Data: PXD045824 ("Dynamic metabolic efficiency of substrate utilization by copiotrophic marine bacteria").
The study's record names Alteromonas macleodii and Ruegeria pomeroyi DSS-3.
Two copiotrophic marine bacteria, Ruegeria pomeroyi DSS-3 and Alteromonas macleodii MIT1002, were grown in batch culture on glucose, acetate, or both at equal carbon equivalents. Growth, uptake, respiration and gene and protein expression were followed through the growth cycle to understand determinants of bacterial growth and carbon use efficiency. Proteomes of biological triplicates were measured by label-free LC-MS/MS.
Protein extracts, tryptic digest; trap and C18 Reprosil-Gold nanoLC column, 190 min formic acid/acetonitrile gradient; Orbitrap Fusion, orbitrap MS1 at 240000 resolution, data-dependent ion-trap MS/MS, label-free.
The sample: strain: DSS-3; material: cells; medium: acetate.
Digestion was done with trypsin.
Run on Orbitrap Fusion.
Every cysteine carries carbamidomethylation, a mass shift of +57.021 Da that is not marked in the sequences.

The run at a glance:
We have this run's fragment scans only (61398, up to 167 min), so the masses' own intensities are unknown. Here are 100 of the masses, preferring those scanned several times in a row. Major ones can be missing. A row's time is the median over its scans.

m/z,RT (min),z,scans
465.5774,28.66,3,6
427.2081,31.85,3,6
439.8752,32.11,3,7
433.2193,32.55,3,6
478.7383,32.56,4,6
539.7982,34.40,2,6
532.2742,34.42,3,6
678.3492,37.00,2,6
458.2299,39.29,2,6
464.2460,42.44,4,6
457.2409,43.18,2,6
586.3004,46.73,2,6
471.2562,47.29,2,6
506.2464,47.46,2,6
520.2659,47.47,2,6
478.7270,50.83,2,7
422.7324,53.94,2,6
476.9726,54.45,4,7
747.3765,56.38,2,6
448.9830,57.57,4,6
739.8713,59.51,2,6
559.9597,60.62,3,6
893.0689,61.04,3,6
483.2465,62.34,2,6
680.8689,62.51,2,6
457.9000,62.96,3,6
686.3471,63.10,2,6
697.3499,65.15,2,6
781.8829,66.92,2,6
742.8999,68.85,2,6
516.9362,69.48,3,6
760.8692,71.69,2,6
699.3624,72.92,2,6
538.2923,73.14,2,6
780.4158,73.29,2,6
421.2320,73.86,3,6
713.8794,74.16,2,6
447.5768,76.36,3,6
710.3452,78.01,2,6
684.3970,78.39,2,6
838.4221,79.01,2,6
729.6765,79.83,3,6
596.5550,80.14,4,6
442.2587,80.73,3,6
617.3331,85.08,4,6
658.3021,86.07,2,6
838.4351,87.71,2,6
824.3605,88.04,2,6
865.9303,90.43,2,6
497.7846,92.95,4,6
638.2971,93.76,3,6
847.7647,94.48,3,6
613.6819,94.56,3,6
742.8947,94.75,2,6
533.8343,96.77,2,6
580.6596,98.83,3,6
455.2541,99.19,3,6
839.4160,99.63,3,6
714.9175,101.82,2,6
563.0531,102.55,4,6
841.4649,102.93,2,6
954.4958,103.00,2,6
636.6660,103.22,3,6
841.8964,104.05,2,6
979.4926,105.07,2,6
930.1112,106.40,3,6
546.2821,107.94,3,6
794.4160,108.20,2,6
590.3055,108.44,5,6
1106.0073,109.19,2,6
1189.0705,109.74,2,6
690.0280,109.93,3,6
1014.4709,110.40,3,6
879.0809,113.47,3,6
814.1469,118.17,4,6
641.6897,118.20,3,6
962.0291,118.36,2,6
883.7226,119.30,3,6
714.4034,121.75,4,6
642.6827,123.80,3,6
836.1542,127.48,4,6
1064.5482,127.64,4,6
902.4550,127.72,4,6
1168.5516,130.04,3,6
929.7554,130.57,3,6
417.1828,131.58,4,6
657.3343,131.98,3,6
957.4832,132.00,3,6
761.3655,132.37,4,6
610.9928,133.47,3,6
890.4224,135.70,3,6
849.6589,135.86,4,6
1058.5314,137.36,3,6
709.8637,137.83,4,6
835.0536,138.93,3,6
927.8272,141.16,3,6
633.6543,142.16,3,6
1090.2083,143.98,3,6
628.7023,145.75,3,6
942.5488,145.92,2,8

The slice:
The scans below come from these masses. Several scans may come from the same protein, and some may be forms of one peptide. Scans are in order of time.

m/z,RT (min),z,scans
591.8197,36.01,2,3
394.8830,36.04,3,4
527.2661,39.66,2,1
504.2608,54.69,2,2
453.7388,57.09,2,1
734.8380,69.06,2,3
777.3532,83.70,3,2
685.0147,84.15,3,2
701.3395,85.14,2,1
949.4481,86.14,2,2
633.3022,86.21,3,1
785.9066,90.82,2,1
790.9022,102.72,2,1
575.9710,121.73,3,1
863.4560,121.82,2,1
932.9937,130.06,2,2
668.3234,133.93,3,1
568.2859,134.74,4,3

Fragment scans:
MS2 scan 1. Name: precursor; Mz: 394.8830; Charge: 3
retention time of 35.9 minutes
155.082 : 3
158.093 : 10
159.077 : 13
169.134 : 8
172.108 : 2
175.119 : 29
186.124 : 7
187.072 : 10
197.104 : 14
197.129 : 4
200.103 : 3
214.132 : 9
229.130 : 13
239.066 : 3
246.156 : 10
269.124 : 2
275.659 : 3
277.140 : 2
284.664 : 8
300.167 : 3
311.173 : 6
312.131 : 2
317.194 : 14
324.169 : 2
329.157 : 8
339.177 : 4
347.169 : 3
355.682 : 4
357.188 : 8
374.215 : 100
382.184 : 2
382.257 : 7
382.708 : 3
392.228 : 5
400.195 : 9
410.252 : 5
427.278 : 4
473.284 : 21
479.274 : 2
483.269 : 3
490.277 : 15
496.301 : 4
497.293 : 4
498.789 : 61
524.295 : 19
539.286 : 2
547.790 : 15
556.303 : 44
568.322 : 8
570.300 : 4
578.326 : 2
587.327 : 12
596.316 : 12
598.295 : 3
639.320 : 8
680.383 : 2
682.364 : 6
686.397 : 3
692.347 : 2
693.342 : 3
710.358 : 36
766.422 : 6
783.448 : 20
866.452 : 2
What it could be:
1. ADGRPVNVGAAR [0.99]
Peak labels:
| m/z | ion |
|---|---|
| 175.12 | y(1) |
| 246.16 | y(2) |
| 317.19 | y(3) |
| 374.22 | y(4) |
| 473.28 | y(5) |
| 587.33 | y(6) |
| 686.40 | y(7) |
| 783.45 | y(8) |
| 392.23 | y(8)++ |
| 498.79 | y(10)++ |
| 556.30 | y(11)++ |
| 187.07 | b(2) |
| 400.20 | b(4) |
| 596.32 | b(6) |
| 710.36 | b(7) |
| 355.68 | b(7)++ |
| 866.45 | b(9) |
| 158.09 | y(1)-NH3 |
| 229.13 | y(2)-NH3 |
| 300.17 | y(3)-NH3 |
| 357.19 | y(4)-NH3 |
| 570.30 | y(6)-NH3 |
| 766.42 | y(8)-NH3 |
| 490.28 | y(10)-NH3++ |
| 547.79 | y(11)-NH3++ |
| 382.18 | b(4)-H2O |
| 692.35 | b(7)-H2O |
| 347.17 | b(7)-NH3++ |
| 159.08 | a(2) |
| 568.32 | a(6) |
| 682.36 | a(7) |
| 169.13 | PV-CO internal |
| 197.13 | PV internal |
| 200.10 | GAA internal |
| 214.13 | GR internal |
| 311.17 | PVN internal |
| 329.16 | DGR internal |
| 410.25 | GRPV internal |

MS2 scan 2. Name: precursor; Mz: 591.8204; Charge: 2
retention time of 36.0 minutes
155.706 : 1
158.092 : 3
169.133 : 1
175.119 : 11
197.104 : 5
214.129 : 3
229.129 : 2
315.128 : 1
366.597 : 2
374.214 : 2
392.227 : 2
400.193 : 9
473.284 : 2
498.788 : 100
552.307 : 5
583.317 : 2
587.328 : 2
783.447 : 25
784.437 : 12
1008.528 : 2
The same neutral mass as scan 1, in a different charge state and at about the same time. The peaks in common include scan 1's b(4), y(1), y(4), y(5), y(6), y(8), y(8)++ and y(10)++.
What it could be:
1. ADGRPVNVGAAR [0.99]
Peak labels:
| m/z | ion |
|---|---|
| 175.12 | y(1) |
| 374.21 | y(4) |
| 473.28 | y(5) |
| 587.33 | y(6) |
| 783.45 | y(8) |
| 392.23 | y(8)++ |
| 498.79 | y(10)++ |
| 400.19 | b(4) |
| 1008.53 | b(11) |
| 158.09 | y(1)-NH3 |
| 229.13 | y(2)-NH3 |
| 214.13 | GR internal |

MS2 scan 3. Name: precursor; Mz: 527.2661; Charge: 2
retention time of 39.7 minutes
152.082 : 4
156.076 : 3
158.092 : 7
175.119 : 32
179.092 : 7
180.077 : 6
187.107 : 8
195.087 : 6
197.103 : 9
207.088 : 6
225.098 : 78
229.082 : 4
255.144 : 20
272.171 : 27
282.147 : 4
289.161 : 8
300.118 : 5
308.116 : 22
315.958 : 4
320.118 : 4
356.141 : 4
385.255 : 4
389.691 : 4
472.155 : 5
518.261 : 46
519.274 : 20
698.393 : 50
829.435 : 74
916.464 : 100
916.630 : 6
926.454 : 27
What it could be:
1. HSMGGQAIPR [0.99]
Peak labels:
| m/z | ion |
|---|---|
| 175.12 | y(1) |
| 272.17 | y(2) |
| 385.26 | y(3) |
| 698.39 | y(7) |
| 829.44 | y(8) |
| 916.46 | y(9) |
| 225.10 | b(2) |
| 356.14 | b(3) |
| 158.09 | y(1)-NH3 |
| 255.14 | y(2)-NH3 |
| 207.09 | b(2)-H2O |
| 197.10 | a(2) |
| 518.26 | precursor-H2O++ |

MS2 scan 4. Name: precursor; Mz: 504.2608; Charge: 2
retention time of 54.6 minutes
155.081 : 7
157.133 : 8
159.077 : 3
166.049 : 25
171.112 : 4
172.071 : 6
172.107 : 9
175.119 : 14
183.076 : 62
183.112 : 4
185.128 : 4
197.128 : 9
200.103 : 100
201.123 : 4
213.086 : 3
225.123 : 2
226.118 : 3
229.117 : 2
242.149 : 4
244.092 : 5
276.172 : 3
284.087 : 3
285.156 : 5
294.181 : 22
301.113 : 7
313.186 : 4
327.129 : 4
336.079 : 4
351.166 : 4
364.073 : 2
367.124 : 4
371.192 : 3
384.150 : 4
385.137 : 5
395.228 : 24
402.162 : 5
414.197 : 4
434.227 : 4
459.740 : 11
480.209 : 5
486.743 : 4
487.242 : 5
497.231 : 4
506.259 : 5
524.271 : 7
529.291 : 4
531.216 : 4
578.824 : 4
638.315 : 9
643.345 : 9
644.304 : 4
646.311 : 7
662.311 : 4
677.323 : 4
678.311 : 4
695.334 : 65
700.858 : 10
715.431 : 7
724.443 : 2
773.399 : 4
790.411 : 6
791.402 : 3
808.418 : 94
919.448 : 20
What it could be:
1. AQLGNETFK [0.99]
Peak labels:
| m/z | ion |
|---|---|
| 294.18 | y(2) |
| 395.23 | y(3) |
| 524.27 | y(4) |
| 638.32 | y(5) |
| 695.33 | y(6) |
| 808.42 | y(7) |
| 200.10 | b(2) |
| 313.19 | b(3) |
| 276.17 | y(2)-H2O |
| 506.26 | y(4)-H2O |
| 677.32 | y(6)-H2O |
| 678.31 | y(6)-NH3 |
| 790.41 | y(7)-H2O |
| 919.45 | y(8)-NH3 |
| 459.74 | y(8)-H2O++ |
| 183.08 | b(2)-NH3 |
| 172.11 | a(2) |
| 171.11 | LG internal |
| 172.07 | GN internal |
| 242.15 | QL internal |
| 244.09 | NE internal |
| 285.16 | LGN internal |
| 301.11 | GNE internal |
| 402.16 | GNET internal |
| 414.20 | LGNE internal |

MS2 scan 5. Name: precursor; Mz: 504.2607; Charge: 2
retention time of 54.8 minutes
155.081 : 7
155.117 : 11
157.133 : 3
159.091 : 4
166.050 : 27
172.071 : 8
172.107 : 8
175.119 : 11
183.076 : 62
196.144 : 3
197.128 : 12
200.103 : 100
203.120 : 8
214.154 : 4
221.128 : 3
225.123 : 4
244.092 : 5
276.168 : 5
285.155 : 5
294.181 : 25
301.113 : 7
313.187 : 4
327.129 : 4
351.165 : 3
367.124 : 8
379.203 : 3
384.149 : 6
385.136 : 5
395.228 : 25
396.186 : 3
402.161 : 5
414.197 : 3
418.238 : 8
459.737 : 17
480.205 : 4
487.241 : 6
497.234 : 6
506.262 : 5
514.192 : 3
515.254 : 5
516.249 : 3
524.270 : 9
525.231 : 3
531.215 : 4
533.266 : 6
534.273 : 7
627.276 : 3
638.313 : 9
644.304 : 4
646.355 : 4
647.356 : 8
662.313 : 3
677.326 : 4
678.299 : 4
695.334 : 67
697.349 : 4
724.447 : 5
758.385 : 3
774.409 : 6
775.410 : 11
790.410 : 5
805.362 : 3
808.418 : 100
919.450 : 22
Same precursor as scan 4 and at about the same time. Shared peaks include that scan's b(2), b(3), y(2), y(3), y(4), y(5), y(6) and y(7).
What it could be:
1. AQLGNETFK [0.99]
Peak labels:
| m/z | ion |
|---|---|
| 294.18 | y(2) |
| 395.23 | y(3) |
| 524.27 | y(4) |
| 638.31 | y(5) |
| 695.33 | y(6) |
| 808.42 | y(7) |
| 200.10 | b(2) |
| 313.19 | b(3) |
| 506.26 | y(4)-H2O |
| 677.33 | y(6)-H2O |
| 790.41 | y(7)-H2O |
| 919.45 | y(8)-NH3 |
| 459.74 | y(8)-H2O++ |
| 183.08 | b(2)-NH3 |
| 172.11 | a(2) |
| 172.07 | GN internal |
| 244.09 | NE internal |
| 285.16 | LGN internal |
| 301.11 | GNE internal |
| 402.16 | GNET internal |
| 414.20 | LGNE internal |
Probable co-eluting peptide: VMQIDAATR (2+, m/z 502.76): y(1) 175.12, y(2) 276.17, y(4) 418.24, y(5) 533.27, y(6) 646.36, y(7) 774.41

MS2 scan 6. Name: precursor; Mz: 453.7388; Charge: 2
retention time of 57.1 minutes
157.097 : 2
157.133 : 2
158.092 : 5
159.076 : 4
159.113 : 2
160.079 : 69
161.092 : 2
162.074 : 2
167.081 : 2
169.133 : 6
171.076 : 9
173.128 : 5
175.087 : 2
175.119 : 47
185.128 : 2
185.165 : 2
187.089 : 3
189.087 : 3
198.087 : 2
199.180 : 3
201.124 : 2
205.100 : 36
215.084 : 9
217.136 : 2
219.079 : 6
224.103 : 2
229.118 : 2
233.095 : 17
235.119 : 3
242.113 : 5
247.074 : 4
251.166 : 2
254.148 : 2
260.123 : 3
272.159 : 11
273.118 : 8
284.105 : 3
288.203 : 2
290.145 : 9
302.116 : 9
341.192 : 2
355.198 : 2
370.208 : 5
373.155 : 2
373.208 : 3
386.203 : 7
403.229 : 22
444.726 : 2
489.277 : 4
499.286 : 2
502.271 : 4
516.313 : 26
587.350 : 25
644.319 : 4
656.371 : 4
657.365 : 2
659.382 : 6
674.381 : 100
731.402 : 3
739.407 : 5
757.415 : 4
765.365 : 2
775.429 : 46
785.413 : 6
What it could be:
1. MTSALIDR [0.99]
Peak labels:
| m/z | ion |
|---|---|
| 175.12 | y(1) |
| 290.15 | y(2) |
| 403.23 | y(3) |
| 516.31 | y(4) |
| 587.35 | y(5) |
| 674.38 | y(6) |
| 775.43 | y(7) |
| 233.10 | b(2) |
| 158.09 | y(1)-NH3 |
| 273.12 | y(2)-NH3 |
| 386.20 | y(3)-NH3 |
| 499.29 | y(4)-NH3 |
| 656.37 | y(6)-H2O |
| 757.42 | y(7)-H2O |
| 215.08 | b(2)-H2O |
| 302.12 | b(3)-H2O |
| 373.16 | b(4)-H2O |
| 205.10 | a(2) |
| 157.13 | AL-CO internal |
| 159.08 | SA internal |
| 161.09 | TS-CO internal |
| 171.08 | TS-H2O internal |
| 185.13 | AL internal |
| 189.09 | TS internal |
| 201.12 | ID-CO internal |
| 229.12 | ID internal |
| 242.11 | TSA-H2O internal |
| 254.15 | SAL-H2O internal |
| 260.12 | TSA internal |
| 272.16 | SAL internal |
| 373.21 | TSAL internal |

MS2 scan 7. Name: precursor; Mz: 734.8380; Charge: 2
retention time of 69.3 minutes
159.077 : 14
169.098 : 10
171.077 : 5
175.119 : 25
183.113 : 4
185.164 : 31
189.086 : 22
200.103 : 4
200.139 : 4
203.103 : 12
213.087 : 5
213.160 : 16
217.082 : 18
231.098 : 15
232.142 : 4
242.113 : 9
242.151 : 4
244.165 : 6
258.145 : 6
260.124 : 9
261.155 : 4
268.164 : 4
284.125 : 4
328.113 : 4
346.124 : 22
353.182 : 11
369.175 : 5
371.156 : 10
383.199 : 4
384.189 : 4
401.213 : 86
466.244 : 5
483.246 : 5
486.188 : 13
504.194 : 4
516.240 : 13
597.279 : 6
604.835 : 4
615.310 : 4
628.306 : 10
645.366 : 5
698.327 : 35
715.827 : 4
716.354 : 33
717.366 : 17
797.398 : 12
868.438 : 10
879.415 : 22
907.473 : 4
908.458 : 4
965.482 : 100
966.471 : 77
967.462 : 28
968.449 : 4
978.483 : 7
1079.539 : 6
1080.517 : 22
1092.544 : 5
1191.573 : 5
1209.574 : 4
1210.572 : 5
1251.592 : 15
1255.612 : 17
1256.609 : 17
What it could be:
1. SATEDPAVTMAYGR [0.99]
Peak labels:
| m/z | ion |
|---|---|
| 175.12 | y(1) |
| 232.14 | y(2) |
| 466.24 | y(4) |
| 597.28 | y(5) |
| 698.33 | y(6) |
| 797.40 | y(7) |
| 868.44 | y(8) |
| 965.48 | y(9) |
| 483.25 | y(9)++ |
| 1080.52 | y(10) |
| 1209.57 | y(11) |
| 159.08 | b(2) |
| 260.12 | b(3) |
| 504.19 | b(5) |
| 242.11 | b(3)-H2O |
| 371.16 | b(4)-H2O |
| 486.19 | b(5)-H2O |
| 268.16 | PAV internal |
| 284.13 | DPA internal |
| 328.11 | TED-H2O internal |
| 346.12 | TED internal |
| 1210.57 | y(11) isotope |

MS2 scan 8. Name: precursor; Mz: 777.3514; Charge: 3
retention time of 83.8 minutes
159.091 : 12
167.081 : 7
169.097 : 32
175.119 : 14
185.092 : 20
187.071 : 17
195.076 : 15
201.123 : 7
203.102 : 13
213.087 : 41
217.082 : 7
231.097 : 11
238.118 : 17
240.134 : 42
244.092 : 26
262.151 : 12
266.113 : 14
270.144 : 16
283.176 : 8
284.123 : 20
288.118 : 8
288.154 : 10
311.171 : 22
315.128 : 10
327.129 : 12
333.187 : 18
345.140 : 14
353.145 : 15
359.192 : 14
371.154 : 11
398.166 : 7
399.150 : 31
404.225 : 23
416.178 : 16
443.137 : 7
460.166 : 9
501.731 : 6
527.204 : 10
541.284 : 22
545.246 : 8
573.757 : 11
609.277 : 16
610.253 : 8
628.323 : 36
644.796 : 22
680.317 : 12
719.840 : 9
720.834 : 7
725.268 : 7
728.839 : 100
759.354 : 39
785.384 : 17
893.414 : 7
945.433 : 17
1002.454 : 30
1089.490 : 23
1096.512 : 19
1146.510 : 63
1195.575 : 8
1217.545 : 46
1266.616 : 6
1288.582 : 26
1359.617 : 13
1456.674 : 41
What it could be:
1. ETADQTDLPAAAGSGWMSHAASR [0.99]
Peak labels:
| m/z | ion |
|---|---|
| 175.12 | y(1) |
| 262.15 | y(2) |
| 333.19 | y(3) |
| 404.23 | y(4) |
| 541.28 | y(5) |
| 759.35 | y(7) |
| 945.43 | y(8) |
| 1002.45 | y(9) |
| 501.73 | y(9)++ |
| 1089.49 | y(10) |
| 545.25 | y(10)++ |
| 1146.51 | y(11) |
| 573.76 | y(11)++ |
| 1217.55 | y(12) |
| 609.28 | y(12)++ |
| 1288.58 | y(13) |
| 644.80 | y(13)++ |
| 1359.62 | y(14) |
| 680.32 | y(14)++ |
| 1456.67 | y(15) |
| 728.84 | y(15)++ |
| 785.38 | y(16)++ |
| 893.41 | y(18)++ |
| 231.10 | b(2) |
| 719.84 | y(15)-H2O++ |
| 213.09 | b(2)-H2O |
| 284.12 | b(3)-H2O |
| 399.15 | b(4)-H2O |
| 527.20 | b(5)-H2O |
| 203.10 | a(2) |
| 169.10 | PA internal |
| 187.07 | AD internal |
| 217.08 | TD internal |
| 240.13 | PAA internal |
| 244.09 | DQ internal |
| 288.12 | TAD internal |
| 311.17 | PAAA internal |
| 315.13 | ADQ internal |
| 327.13 | DQT-H2O internal |
| 345.14 | DQT internal |
| 416.18 | TADQ internal |
| 460.17 | DQTD internal |
| 159.09 | imm W |
Probable co-eluting peptide: STVAVTDATFDAEVK (2+, m/z 777.39): b(3) 288.15, b(4) 359.19, y(10) 1096.51, y(11) 1195.58, y(12) 1266.62

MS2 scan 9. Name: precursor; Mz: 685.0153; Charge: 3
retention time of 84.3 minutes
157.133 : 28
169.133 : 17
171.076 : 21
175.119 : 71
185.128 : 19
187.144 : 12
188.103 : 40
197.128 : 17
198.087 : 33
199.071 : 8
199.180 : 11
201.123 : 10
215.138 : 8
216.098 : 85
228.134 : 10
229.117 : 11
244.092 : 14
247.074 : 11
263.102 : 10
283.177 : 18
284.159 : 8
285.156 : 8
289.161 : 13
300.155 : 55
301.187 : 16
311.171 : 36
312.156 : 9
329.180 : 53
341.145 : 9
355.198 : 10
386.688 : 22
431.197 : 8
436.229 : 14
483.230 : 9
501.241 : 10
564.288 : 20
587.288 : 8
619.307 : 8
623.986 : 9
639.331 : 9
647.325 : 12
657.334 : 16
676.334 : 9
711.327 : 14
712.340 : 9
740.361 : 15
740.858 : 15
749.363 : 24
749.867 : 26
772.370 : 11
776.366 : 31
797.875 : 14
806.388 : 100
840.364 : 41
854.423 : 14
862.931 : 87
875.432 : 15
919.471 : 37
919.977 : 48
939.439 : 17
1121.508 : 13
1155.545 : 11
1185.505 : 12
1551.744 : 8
What it could be:
1. NTLLNEPVATLDDRNPDR [0.90]
Peak labels:
| m/z | ion |
|---|---|
| 175.12 | y(1) |
| 501.24 | y(4) |
| 772.37 | y(6) |
| 386.69 | y(6)++ |
| 749.36 | y(13)++ |
| 806.39 | y(14)++ |
| 862.93 | y(15)++ |
| 919.47 | y(16)++ |
| 216.10 | b(2) |
| 329.18 | b(3) |
| 483.23 | y(4)-H2O |
| 639.33 | y(5)-H2O |
| 1155.55 | y(10)-NH3 |
| 676.33 | y(12)-NH3++ |
| 740.36 | y(13)-H2O++ |
| 740.86 | y(13)-NH3++ |
| 797.88 | y(14)-NH3++ |
| 854.42 | y(15)-NH3++ |
| 198.09 | b(2)-H2O |
| 199.07 | b(2)-NH3 |
| 311.17 | b(3)-H2O |
| 312.16 | b(3)-NH3 |
| 188.10 | a(2) |
| 301.19 | a(3) |
| 169.13 | PV-CO internal |
| 187.14 | TL-CO internal |
| 197.13 | PV internal |
| 201.12 | LD-CO internal |
| 215.14 | TL internal |
| 228.13 | LN internal |
| 229.12 | LD internal |
| 244.09 | NE internal |
| 341.15 | NEP internal |
| 749.87 | y(13)++ isotope |
| 919.98 | y(16)++ isotope |

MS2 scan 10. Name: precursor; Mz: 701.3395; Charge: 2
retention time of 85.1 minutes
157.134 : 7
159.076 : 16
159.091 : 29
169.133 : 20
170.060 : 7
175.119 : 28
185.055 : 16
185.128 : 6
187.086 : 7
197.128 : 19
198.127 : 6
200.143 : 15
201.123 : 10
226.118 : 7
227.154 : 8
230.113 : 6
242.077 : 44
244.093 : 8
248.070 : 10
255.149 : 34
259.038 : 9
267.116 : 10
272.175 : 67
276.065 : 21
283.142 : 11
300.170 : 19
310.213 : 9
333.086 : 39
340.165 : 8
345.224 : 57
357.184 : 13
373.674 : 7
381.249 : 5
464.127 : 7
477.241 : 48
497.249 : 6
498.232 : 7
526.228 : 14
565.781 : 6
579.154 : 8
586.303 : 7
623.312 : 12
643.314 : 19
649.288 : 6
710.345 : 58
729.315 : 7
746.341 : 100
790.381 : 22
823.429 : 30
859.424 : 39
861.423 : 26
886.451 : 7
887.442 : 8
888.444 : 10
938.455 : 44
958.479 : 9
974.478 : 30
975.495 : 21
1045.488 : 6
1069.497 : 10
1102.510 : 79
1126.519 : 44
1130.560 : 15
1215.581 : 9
What it could be:
1. WLGADLPGDGGTSR [0.99]
Peak labels:
| m/z | ion |
|---|---|
| 175.12 | y(1) |
| 477.24 | y(5) |
| 649.29 | y(7) |
| 746.34 | y(8) |
| 373.67 | y(8)++ |
| 859.42 | y(9) |
| 1045.49 | y(11) |
| 1102.51 | y(12) |
| 300.17 | b(2) |
| 729.32 | y(8)-NH3 |
| 272.18 | a(2) |
| 244.09 | GAD internal |
| 159.09 | imm W |
Probable co-eluting peptide: DCGMDISYDGIR (2+, m/z 701.29): b(2) 276.07, b(3) 333.09, y(3) 345.22, b(4) 464.13, b(5) 579.15, y(5) 623.31, y(6) 710.35, y(7) 823.43, y(8) 938.46, y(9) 1069.50, y(10) 1126.52

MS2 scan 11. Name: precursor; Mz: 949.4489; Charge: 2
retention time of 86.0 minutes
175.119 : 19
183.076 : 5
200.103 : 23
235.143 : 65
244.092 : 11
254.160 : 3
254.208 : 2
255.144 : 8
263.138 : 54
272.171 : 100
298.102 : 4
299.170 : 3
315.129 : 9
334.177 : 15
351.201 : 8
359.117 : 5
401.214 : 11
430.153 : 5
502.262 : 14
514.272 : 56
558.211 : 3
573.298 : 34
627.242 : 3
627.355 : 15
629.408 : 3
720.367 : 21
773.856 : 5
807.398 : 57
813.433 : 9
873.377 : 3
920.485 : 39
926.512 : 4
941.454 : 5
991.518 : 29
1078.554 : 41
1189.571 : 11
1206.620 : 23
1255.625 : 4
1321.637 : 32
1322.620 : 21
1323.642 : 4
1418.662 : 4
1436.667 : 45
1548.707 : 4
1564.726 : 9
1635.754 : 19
What it could be:
1. YVAQDDQSALSFATEPR [0.99]
Peak labels:
| m/z | ion |
|---|---|
| 175.12 | y(1) |
| 272.17 | y(2) |
| 401.21 | y(3) |
| 502.26 | y(4) |
| 573.30 | y(5) |
| 720.37 | y(6) |
| 807.40 | y(7) |
| 920.49 | y(8) |
| 991.52 | y(9) |
| 1078.55 | y(10) |
| 1206.62 | y(11) |
| 1321.64 | y(12) |
| 1436.67 | y(13) |
| 1564.73 | y(14) |
| 1635.75 | y(15) |
| 263.14 | b(2) |
| 334.18 | b(3) |
| 254.16 | y(2)-H2O |
| 255.14 | y(2)-NH3 |
| 1418.66 | y(13)-H2O |
| 773.86 | y(14)-H2O++ |
| 235.14 | a(2) |
| 200.10 | AQ internal |
| 244.09 | QD internal |
| 299.17 | VAQ internal |
| 315.13 | AQD internal |
| 359.12 | QDD internal |
| 430.15 | AQDD internal |

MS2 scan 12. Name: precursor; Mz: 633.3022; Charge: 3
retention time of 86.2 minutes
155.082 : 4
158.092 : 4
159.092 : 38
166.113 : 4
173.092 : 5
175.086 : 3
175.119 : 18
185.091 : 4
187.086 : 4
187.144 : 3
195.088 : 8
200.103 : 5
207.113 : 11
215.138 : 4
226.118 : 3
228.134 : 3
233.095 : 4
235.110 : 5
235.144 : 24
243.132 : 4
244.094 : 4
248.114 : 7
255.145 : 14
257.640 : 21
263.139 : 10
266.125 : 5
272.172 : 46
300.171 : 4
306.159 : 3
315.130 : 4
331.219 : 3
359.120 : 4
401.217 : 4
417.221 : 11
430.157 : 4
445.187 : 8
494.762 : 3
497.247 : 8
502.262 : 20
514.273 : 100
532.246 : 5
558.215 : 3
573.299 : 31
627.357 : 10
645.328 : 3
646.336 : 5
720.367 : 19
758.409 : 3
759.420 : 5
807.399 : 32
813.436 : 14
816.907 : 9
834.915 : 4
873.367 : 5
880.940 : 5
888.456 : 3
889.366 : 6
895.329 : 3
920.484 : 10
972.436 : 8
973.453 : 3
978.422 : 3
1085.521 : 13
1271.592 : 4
Same neutral mass as scan 11, at another charge and at about the same time. Recurring here: that scan's y(1), y(2), y(3), y(4), y(5), y(6), y(7) and y(8).
What it could be:
1. YVAQDDQSALSFATEPR [0.99]
Peak labels:
| m/z | ion |
|---|---|
| 175.12 | y(1) |
| 272.17 | y(2) |
| 401.22 | y(3) |
| 502.26 | y(4) |
| 573.30 | y(5) |
| 720.37 | y(6) |
| 807.40 | y(7) |
| 920.48 | y(8) |
| 263.14 | b(2) |
| 978.42 | b(9) |
| 158.09 | y(1)-NH3 |
| 255.15 | y(2)-NH3 |
| 889.37 | b(8)-H2O |
| 235.14 | a(2) |
| 315.13 | AQD internal |
| 359.12 | QDD internal |
| 430.16 | AQDD internal |
Probable co-eluting peptide: TANNGGKDDVLWIPGANR (3+, m/z 633.32): b(2) 173.09, y(4) 417.22, y(5) 514.27, y(6) 627.36, y(7) 813.44, b(9) 873.37, b(10) 972.44, b(11) 1085.52, b(12) 1271.59

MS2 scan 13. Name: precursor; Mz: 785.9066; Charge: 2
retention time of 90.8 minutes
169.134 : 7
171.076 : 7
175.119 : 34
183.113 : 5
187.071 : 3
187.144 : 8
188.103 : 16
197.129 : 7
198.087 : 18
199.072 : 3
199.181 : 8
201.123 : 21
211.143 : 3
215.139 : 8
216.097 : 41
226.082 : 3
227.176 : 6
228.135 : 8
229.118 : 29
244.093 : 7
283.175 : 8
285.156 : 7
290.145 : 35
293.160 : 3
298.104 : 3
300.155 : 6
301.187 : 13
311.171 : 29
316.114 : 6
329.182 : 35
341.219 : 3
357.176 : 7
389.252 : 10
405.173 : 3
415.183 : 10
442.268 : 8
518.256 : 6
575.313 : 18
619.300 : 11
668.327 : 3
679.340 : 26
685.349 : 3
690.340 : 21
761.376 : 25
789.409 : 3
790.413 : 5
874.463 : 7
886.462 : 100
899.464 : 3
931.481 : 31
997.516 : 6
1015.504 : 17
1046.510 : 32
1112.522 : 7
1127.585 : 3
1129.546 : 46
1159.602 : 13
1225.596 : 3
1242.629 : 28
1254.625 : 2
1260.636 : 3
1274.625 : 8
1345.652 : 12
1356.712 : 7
Relative to scan 9, this peptide measures about 482.23 Da lighter. Shared peaks include scan 9's b(2), b(3) and y(1). Moved by the same mass: scan 9's y(6) to 290.15 (y(2) here).
What it could be:
1. NTLLNEPVATLDDR [0.99]
Peak labels:
| m/z | ion |
|---|---|
| 175.12 | y(1) |
| 290.15 | y(2) |
| 405.17 | y(3) |
| 518.26 | y(4) |
| 619.30 | y(5) |
| 690.34 | y(6) |
| 789.41 | y(7) |
| 886.46 | y(8) |
| 1015.50 | y(9) |
| 1129.55 | y(10) |
| 1242.63 | y(11) |
| 216.10 | b(2) |
| 329.18 | b(3) |
| 442.27 | b(4) |
| 685.35 | b(6) |
| 1112.52 | y(10)-NH3 |
| 1225.60 | y(11)-NH3 |
| 198.09 | b(2)-H2O |
| 199.07 | b(2)-NH3 |
| 311.17 | b(3)-H2O |
| 668.33 | b(6)-NH3 |
| 188.10 | a(2) |
| 301.19 | a(3) |
| 169.13 | PV-CO internal |
| 187.14 | TL-CO internal |
| 197.13 | PV internal |
| 199.18 | LL-CO internal |
| 201.12 | LD-CO internal |
| 215.14 | TL internal |
| 226.08 | NE-H2O internal |
| 227.18 | LL internal |
| 228.14 | LN internal |
| 229.12 | LD internal |
| 244.09 | NE internal |
| 341.22 | LLN internal |
| 357.18 | LNE internal |

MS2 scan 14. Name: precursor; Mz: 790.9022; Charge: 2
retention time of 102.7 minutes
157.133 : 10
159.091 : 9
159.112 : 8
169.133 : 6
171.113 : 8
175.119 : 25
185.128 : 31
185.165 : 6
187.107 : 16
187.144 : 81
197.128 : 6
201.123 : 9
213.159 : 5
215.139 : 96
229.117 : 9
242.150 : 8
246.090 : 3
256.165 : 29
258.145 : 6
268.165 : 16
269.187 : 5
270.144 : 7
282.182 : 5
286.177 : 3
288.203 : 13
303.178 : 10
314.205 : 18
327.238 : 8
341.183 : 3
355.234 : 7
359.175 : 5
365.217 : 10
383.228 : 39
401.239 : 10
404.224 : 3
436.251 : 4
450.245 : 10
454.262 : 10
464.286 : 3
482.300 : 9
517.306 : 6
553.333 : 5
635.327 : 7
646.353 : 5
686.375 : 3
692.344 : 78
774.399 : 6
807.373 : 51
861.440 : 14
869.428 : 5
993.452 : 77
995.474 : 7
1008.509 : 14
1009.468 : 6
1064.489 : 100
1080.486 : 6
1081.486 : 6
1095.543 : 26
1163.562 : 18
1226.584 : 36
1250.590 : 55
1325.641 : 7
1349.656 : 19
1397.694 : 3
What it could be:
1. IAAVMSFSQELTQR [0.90]
Peak labels:
| m/z | ion |
|---|---|
| 175.12 | y(1) |
| 303.18 | y(2) |
| 404.22 | y(3) |
| 517.31 | y(4) |
| 646.35 | y(5) |
| 774.40 | y(6) |
| 861.44 | y(7) |
| 1008.51 | y(8) |
| 1095.54 | y(9) |
| 1226.58 | y(10) |
| 1325.64 | y(11) |
| 185.13 | b(2) |
| 256.17 | b(3) |
| 355.23 | b(4) |
| 1064.49 | b(10) |
| 157.13 | a(2) |
| 327.24 | a(4) |
| 242.15 | AAV internal |

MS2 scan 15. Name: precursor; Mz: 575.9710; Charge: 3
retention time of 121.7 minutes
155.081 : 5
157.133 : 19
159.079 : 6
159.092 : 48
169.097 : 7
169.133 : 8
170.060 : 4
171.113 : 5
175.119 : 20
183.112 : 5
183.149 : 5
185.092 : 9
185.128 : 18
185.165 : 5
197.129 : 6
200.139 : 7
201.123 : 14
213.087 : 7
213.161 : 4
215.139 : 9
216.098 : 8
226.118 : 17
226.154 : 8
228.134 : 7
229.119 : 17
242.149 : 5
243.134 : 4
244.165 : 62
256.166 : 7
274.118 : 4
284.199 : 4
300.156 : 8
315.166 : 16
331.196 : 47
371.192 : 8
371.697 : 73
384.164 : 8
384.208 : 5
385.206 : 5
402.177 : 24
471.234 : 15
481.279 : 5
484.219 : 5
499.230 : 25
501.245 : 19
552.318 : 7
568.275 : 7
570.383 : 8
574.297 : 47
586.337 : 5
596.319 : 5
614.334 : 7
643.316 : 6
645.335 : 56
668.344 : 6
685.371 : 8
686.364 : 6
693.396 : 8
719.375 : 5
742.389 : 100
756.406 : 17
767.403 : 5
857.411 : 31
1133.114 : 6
What it could be:
1. WSQVIAALDPAGWSPK [0.99]
Peak labels:
| m/z | ion |
|---|---|
| 244.17 | y(2) |
| 331.20 | y(3) |
| 574.30 | y(5) |
| 645.34 | y(6) |
| 742.39 | y(7) |
| 371.70 | y(7)++ |
| 857.41 | y(8) |
| 274.12 | b(2) |
| 402.18 | b(3) |
| 501.25 | b(4) |
| 614.33 | b(5) |
| 685.37 | b(6) |
| 756.41 | b(7) |
| 226.15 | y(2)-H2O |
| 384.16 | b(3)-H2O |
| 484.22 | b(4)-NH3 |
| 596.32 | b(5)-H2O |
| 668.34 | b(6)-NH3 |
| 586.34 | a(5) |
| 157.13 | IA-CO internal |
| 169.10 | PA internal |
| 185.09 | SP internal |
| 185.13 | IA internal |
| 185.17 | VI-CO internal |
| 200.14 | QV-CO internal |
| 201.12 | LD-CO internal |
| 213.09 | DP internal |
| 213.16 | VI internal |
| 216.10 | SQ internal |
| 226.12 | PAG internal |
| 228.13 | QV internal |
| 229.12 | LD internal |
| 256.17 | IAA internal |
| 284.20 | VIA internal |
| 300.16 | ALD internal |
| 315.17 | SQV internal |
| 371.19 | AALD internal |
| 499.23 | PAGWS internal |
| 159.09 | imm W |

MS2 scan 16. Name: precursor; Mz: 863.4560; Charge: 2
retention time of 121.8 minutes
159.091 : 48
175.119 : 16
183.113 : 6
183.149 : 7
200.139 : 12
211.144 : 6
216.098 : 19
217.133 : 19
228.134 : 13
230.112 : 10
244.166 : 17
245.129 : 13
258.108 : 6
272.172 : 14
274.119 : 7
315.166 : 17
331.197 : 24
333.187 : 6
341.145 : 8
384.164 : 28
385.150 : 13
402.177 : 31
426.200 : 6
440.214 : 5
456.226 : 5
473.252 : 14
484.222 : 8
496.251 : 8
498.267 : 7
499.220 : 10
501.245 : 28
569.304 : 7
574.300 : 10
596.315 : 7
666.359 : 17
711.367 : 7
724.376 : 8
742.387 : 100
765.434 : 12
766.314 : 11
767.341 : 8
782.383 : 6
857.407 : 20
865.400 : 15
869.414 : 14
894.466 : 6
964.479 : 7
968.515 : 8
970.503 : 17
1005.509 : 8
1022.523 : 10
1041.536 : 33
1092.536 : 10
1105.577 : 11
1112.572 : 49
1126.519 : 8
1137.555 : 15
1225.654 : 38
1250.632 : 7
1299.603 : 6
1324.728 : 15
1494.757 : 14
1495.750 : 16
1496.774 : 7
The same neutral mass as scan 15, at another charge and at about the same time. The peaks in common include scan 15's b(2), b(3), b(4), y(2), y(3), y(5), y(7) and y(8).
What it could be:
1. WSQVIAALDPAGWSPK [0.90]
Peak labels:
| m/z | ion |
|---|---|
| 244.17 | y(2) |
| 331.20 | y(3) |
| 574.30 | y(5) |
| 742.39 | y(7) |
| 857.41 | y(8) |
| 970.50 | y(9) |
| 1041.54 | y(10) |
| 1112.57 | y(11) |
| 1225.65 | y(12) |
| 1324.73 | y(13) |
| 274.12 | b(2) |
| 402.18 | b(3) |
| 501.25 | b(4) |
| 724.38 | y(7)-H2O |
| 384.16 | b(3)-H2O |
| 385.15 | b(3)-NH3 |
| 484.22 | b(4)-NH3 |
| 596.32 | b(5)-H2O |
| 473.25 | a(4) |
| 200.14 | QV-CO internal |
| 216.10 | SQ internal |
| 228.13 | QV internal |
| 315.17 | SQV internal |
| 341.15 | DPAG internal |
| 159.09 | imm W |
Probable co-eluting peptide: VPDQPDNVVQPFIDQEVGLYASR (3+, m/z 862.77): y(1) 175.12, y(3) 333.19, b(4) 440.21, y(4) 496.25, y(6) 666.36, b(8) 865.40, y(8) 894.47, b(9) 964.48, y(9) 1022.52, b(10) 1092.54, y(10) 1137.56, y(11) 1250.63, y(13) 1494.76

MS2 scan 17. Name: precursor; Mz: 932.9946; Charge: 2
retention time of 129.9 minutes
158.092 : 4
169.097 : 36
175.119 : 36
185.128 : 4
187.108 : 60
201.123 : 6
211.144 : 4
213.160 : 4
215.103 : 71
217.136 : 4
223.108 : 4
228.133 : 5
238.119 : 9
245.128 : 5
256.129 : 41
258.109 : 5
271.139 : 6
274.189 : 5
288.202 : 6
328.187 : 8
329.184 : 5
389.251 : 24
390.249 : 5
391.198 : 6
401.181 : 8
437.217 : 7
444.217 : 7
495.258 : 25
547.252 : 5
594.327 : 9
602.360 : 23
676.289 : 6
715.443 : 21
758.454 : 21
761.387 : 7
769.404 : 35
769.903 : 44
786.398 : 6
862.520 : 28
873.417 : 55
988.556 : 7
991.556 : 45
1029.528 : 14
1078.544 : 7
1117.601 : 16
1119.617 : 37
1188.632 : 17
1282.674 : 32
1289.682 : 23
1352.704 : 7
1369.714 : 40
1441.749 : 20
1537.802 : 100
What it could be:
1. DVIPASYQEFLNVTLR [0.99]
Peak labels:
| m/z | ion |
|---|---|
| 175.12 | y(1) |
| 288.20 | y(2) |
| 389.25 | y(3) |
| 602.36 | y(5) |
| 715.44 | y(6) |
| 862.52 | y(7) |
| 991.56 | y(8) |
| 1119.62 | y(9) |
| 1282.67 | y(10) |
| 1369.71 | y(11) |
| 1537.80 | y(13) |
| 769.40 | y(13)++ |
| 215.10 | b(2) |
| 328.19 | b(3) |
| 158.09 | y(1)-NH3 |
| 187.11 | a(2) |
| 169.10 | PA internal |
| 201.12 | VT internal |
| 211.14 | IP internal |
| 213.16 | VI internal |
| 228.13 | LN internal |
| 238.12 | PAS-H2O internal |
| 256.13 | PAS internal |
| 258.11 | QE internal |
| 547.25 | PASYQ internal |
| 676.29 | PASYQE internal |
| 769.90 | y(13)++ isotope |

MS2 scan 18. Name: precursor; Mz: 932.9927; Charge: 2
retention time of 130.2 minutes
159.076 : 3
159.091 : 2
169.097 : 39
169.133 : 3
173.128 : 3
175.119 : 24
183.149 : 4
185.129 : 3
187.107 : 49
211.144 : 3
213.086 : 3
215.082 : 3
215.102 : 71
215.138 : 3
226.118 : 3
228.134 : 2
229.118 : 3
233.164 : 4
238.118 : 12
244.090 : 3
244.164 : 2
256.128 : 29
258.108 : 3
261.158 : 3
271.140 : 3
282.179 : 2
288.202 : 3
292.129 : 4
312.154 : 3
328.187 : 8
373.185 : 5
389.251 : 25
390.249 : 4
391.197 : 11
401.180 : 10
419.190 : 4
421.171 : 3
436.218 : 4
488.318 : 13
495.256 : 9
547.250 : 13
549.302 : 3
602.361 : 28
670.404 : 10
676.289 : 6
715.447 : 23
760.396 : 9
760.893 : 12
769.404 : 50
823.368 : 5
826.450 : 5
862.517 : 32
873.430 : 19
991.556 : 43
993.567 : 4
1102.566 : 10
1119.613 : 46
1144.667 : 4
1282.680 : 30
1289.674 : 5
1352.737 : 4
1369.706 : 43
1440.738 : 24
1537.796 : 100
The same precursor as scan 17 and at about the same time. Recurring here: scan 17's y(6), y(7), y(8), y(9), y(10), y(11), y(13) and y(13)++.
What it could be:
1. DVIPASYQEFLNVTLR [0.99]
Peak labels:
| m/z | ion |
|---|---|
| 175.12 | y(1) |
| 288.20 | y(2) |
| 389.25 | y(3) |
| 488.32 | y(4) |
| 602.36 | y(5) |
| 715.45 | y(6) |
| 862.52 | y(7) |
| 991.56 | y(8) |
| 1119.61 | y(9) |
| 1282.68 | y(10) |
| 1369.71 | y(11) |
| 1440.74 | y(12) |
| 1537.80 | y(13) |
| 769.40 | y(13)++ |
| 215.10 | b(2) |
| 328.19 | b(3) |
| 760.40 | y(13)-H2O++ |
| 760.89 | y(13)-NH3++ |
| 187.11 | a(2) |
| 159.08 | AS internal |
| 169.10 | PA internal |
| 183.15 | IP-CO internal |
| 211.14 | IP internal |
| 215.14 | TL internal |
| 228.13 | LN internal |
| 233.16 | FL-CO internal |
| 238.12 | PAS-H2O internal |
| 256.13 | PAS internal |
| 258.11 | QE internal |
| 261.16 | FL internal |
| 282.18 | IPA internal |
| 292.13 | YQ internal |
| 419.19 | PASY internal |
| 421.17 | YQE internal |
| 547.25 | PASYQ internal |
| 676.29 | PASYQE internal |

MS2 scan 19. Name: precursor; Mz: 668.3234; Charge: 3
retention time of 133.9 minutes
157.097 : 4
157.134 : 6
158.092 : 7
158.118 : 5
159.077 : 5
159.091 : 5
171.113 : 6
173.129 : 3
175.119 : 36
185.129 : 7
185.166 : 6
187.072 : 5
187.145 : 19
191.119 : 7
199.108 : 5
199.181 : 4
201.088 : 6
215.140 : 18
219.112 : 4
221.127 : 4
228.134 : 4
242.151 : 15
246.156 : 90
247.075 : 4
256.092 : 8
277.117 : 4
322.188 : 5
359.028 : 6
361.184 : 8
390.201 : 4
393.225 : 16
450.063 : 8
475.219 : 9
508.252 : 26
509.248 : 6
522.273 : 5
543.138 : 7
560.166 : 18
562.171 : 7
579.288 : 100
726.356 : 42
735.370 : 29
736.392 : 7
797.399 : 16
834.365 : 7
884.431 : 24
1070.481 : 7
What it could be:
1. LTPTFELMDASAFGEAFR [0.99]
Peak labels:
| m/z | ion |
|---|---|
| 175.12 | y(1) |
| 322.19 | y(2) |
| 393.23 | y(3) |
| 522.27 | y(4) |
| 579.29 | y(5) |
| 726.36 | y(6) |
| 797.40 | y(7) |
| 884.43 | y(8) |
| 1070.48 | y(10) |
| 215.14 | b(2) |
| 158.09 | y(1)-NH3 |
| 390.20 | y(7)-H2O++ |
| 187.15 | a(2) |
| 159.08 | AS internal |
| 171.11 | TP-CO internal |
| 187.07 | DA internal |
| 191.12 | AF-CO internal |
| 199.11 | TP internal |
| 201.09 | EA internal |
| 219.11 | AF internal |
| 247.08 | MD internal |
| 277.12 | FE internal |
| 475.22 | PTFE internal |

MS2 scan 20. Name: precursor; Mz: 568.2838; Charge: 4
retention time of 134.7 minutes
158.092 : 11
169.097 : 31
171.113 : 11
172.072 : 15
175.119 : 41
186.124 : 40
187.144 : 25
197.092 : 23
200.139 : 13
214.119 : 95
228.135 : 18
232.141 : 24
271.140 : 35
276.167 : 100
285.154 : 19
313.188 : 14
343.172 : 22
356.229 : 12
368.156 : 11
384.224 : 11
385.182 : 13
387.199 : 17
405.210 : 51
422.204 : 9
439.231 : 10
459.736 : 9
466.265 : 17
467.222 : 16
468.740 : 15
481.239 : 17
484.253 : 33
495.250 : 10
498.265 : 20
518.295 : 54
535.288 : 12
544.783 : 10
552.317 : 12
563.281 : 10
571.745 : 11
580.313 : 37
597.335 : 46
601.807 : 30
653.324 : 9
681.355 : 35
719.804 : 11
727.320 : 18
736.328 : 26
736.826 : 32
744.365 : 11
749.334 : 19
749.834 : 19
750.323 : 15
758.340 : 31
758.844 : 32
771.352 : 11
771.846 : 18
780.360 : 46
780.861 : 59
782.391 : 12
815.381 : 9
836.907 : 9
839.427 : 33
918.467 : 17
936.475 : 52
What it could be:
1. AQLGNETFKSFRWWNETR [0.90]
Peak labels:
| m/z | ion |
|---|---|
| 175.12 | y(1) |
| 276.17 | y(2) |
| 405.21 | y(3) |
| 313.19 | b(3) |
| 484.25 | b(5) |
| 158.09 | y(1)-NH3 |
| 387.20 | y(3)-H2O |
| 467.22 | b(5)-NH3 |
| 681.36 | b(12)-H2O++ |
| 285.15 | LGN internal |

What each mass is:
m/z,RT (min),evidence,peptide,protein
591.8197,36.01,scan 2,ADGRPVNVGAAR,FAD binding domain protein (Q5LLD5)
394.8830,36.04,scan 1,ADGRPVNVGAAR,FAD binding domain protein (Q5LLD5)
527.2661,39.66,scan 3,HSMGGQAIPR,FAD binding domain protein (Q5LLD5)
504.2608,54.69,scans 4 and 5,AQLGNETFK,FAD binding domain protein (Q5LLD5)
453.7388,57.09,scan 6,MTSALIDR,FAD binding domain protein (Q5LLD5)
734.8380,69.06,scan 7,SATEDPAVTMAYGR,FAD binding domain protein (Q5LLD5)
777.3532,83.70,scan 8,ETADQTDLPAAAGSGWMSHAASR,FAD binding domain protein (Q5LLD5)
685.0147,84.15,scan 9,NTLLNEPVATLDDRNPDR,FAD binding domain protein (Q5LLD5)
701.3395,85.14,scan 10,WLGADLPGDGGTSR,FAD binding domain protein (Q5LLD5)
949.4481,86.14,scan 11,YVAQDDQSALSFATEPR,FAD binding domain protein (Q5LLD5)
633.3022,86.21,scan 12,YVAQDDQSALSFATEPR,FAD binding domain protein (Q5LLD5)
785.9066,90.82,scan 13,NTLLNEPVATLDDR,FAD binding domain protein (Q5LLD5)
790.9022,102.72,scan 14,IAAVMSFSQELTQR,FAD binding domain protein (Q5LLD5)
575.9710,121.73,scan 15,WSQVIAALDPAGWSPK,FAD binding domain protein (Q5LLD5)
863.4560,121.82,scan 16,WSQVIAALDPAGWSPK,FAD binding domain protein (Q5LLD5)
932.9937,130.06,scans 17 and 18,DVIPASYQEFLNVTLR,FAD binding domain protein (Q5LLD5)
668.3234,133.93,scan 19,LTPTFELMDASAFGEAFR,FAD binding domain protein (Q5LLD5)
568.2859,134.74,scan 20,AQLGNETFKSFRWWNETR,FAD binding domain protein (Q5LLD5)

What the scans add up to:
- Scans 1, 2, 3, 4, 5, 6, 7, 8, 9, 10, 11, 12, 13, 14, 15, 16, 17, 18, 19 and 20: 15 peptides of FAD binding domain protein (SPOA0093, Q5LLD5). These scans cover residues 24-37, 85-106, 135-150, 232-263, 282-304, 308-325, 338-355, 378-424 and 432-439 of its 495 residues.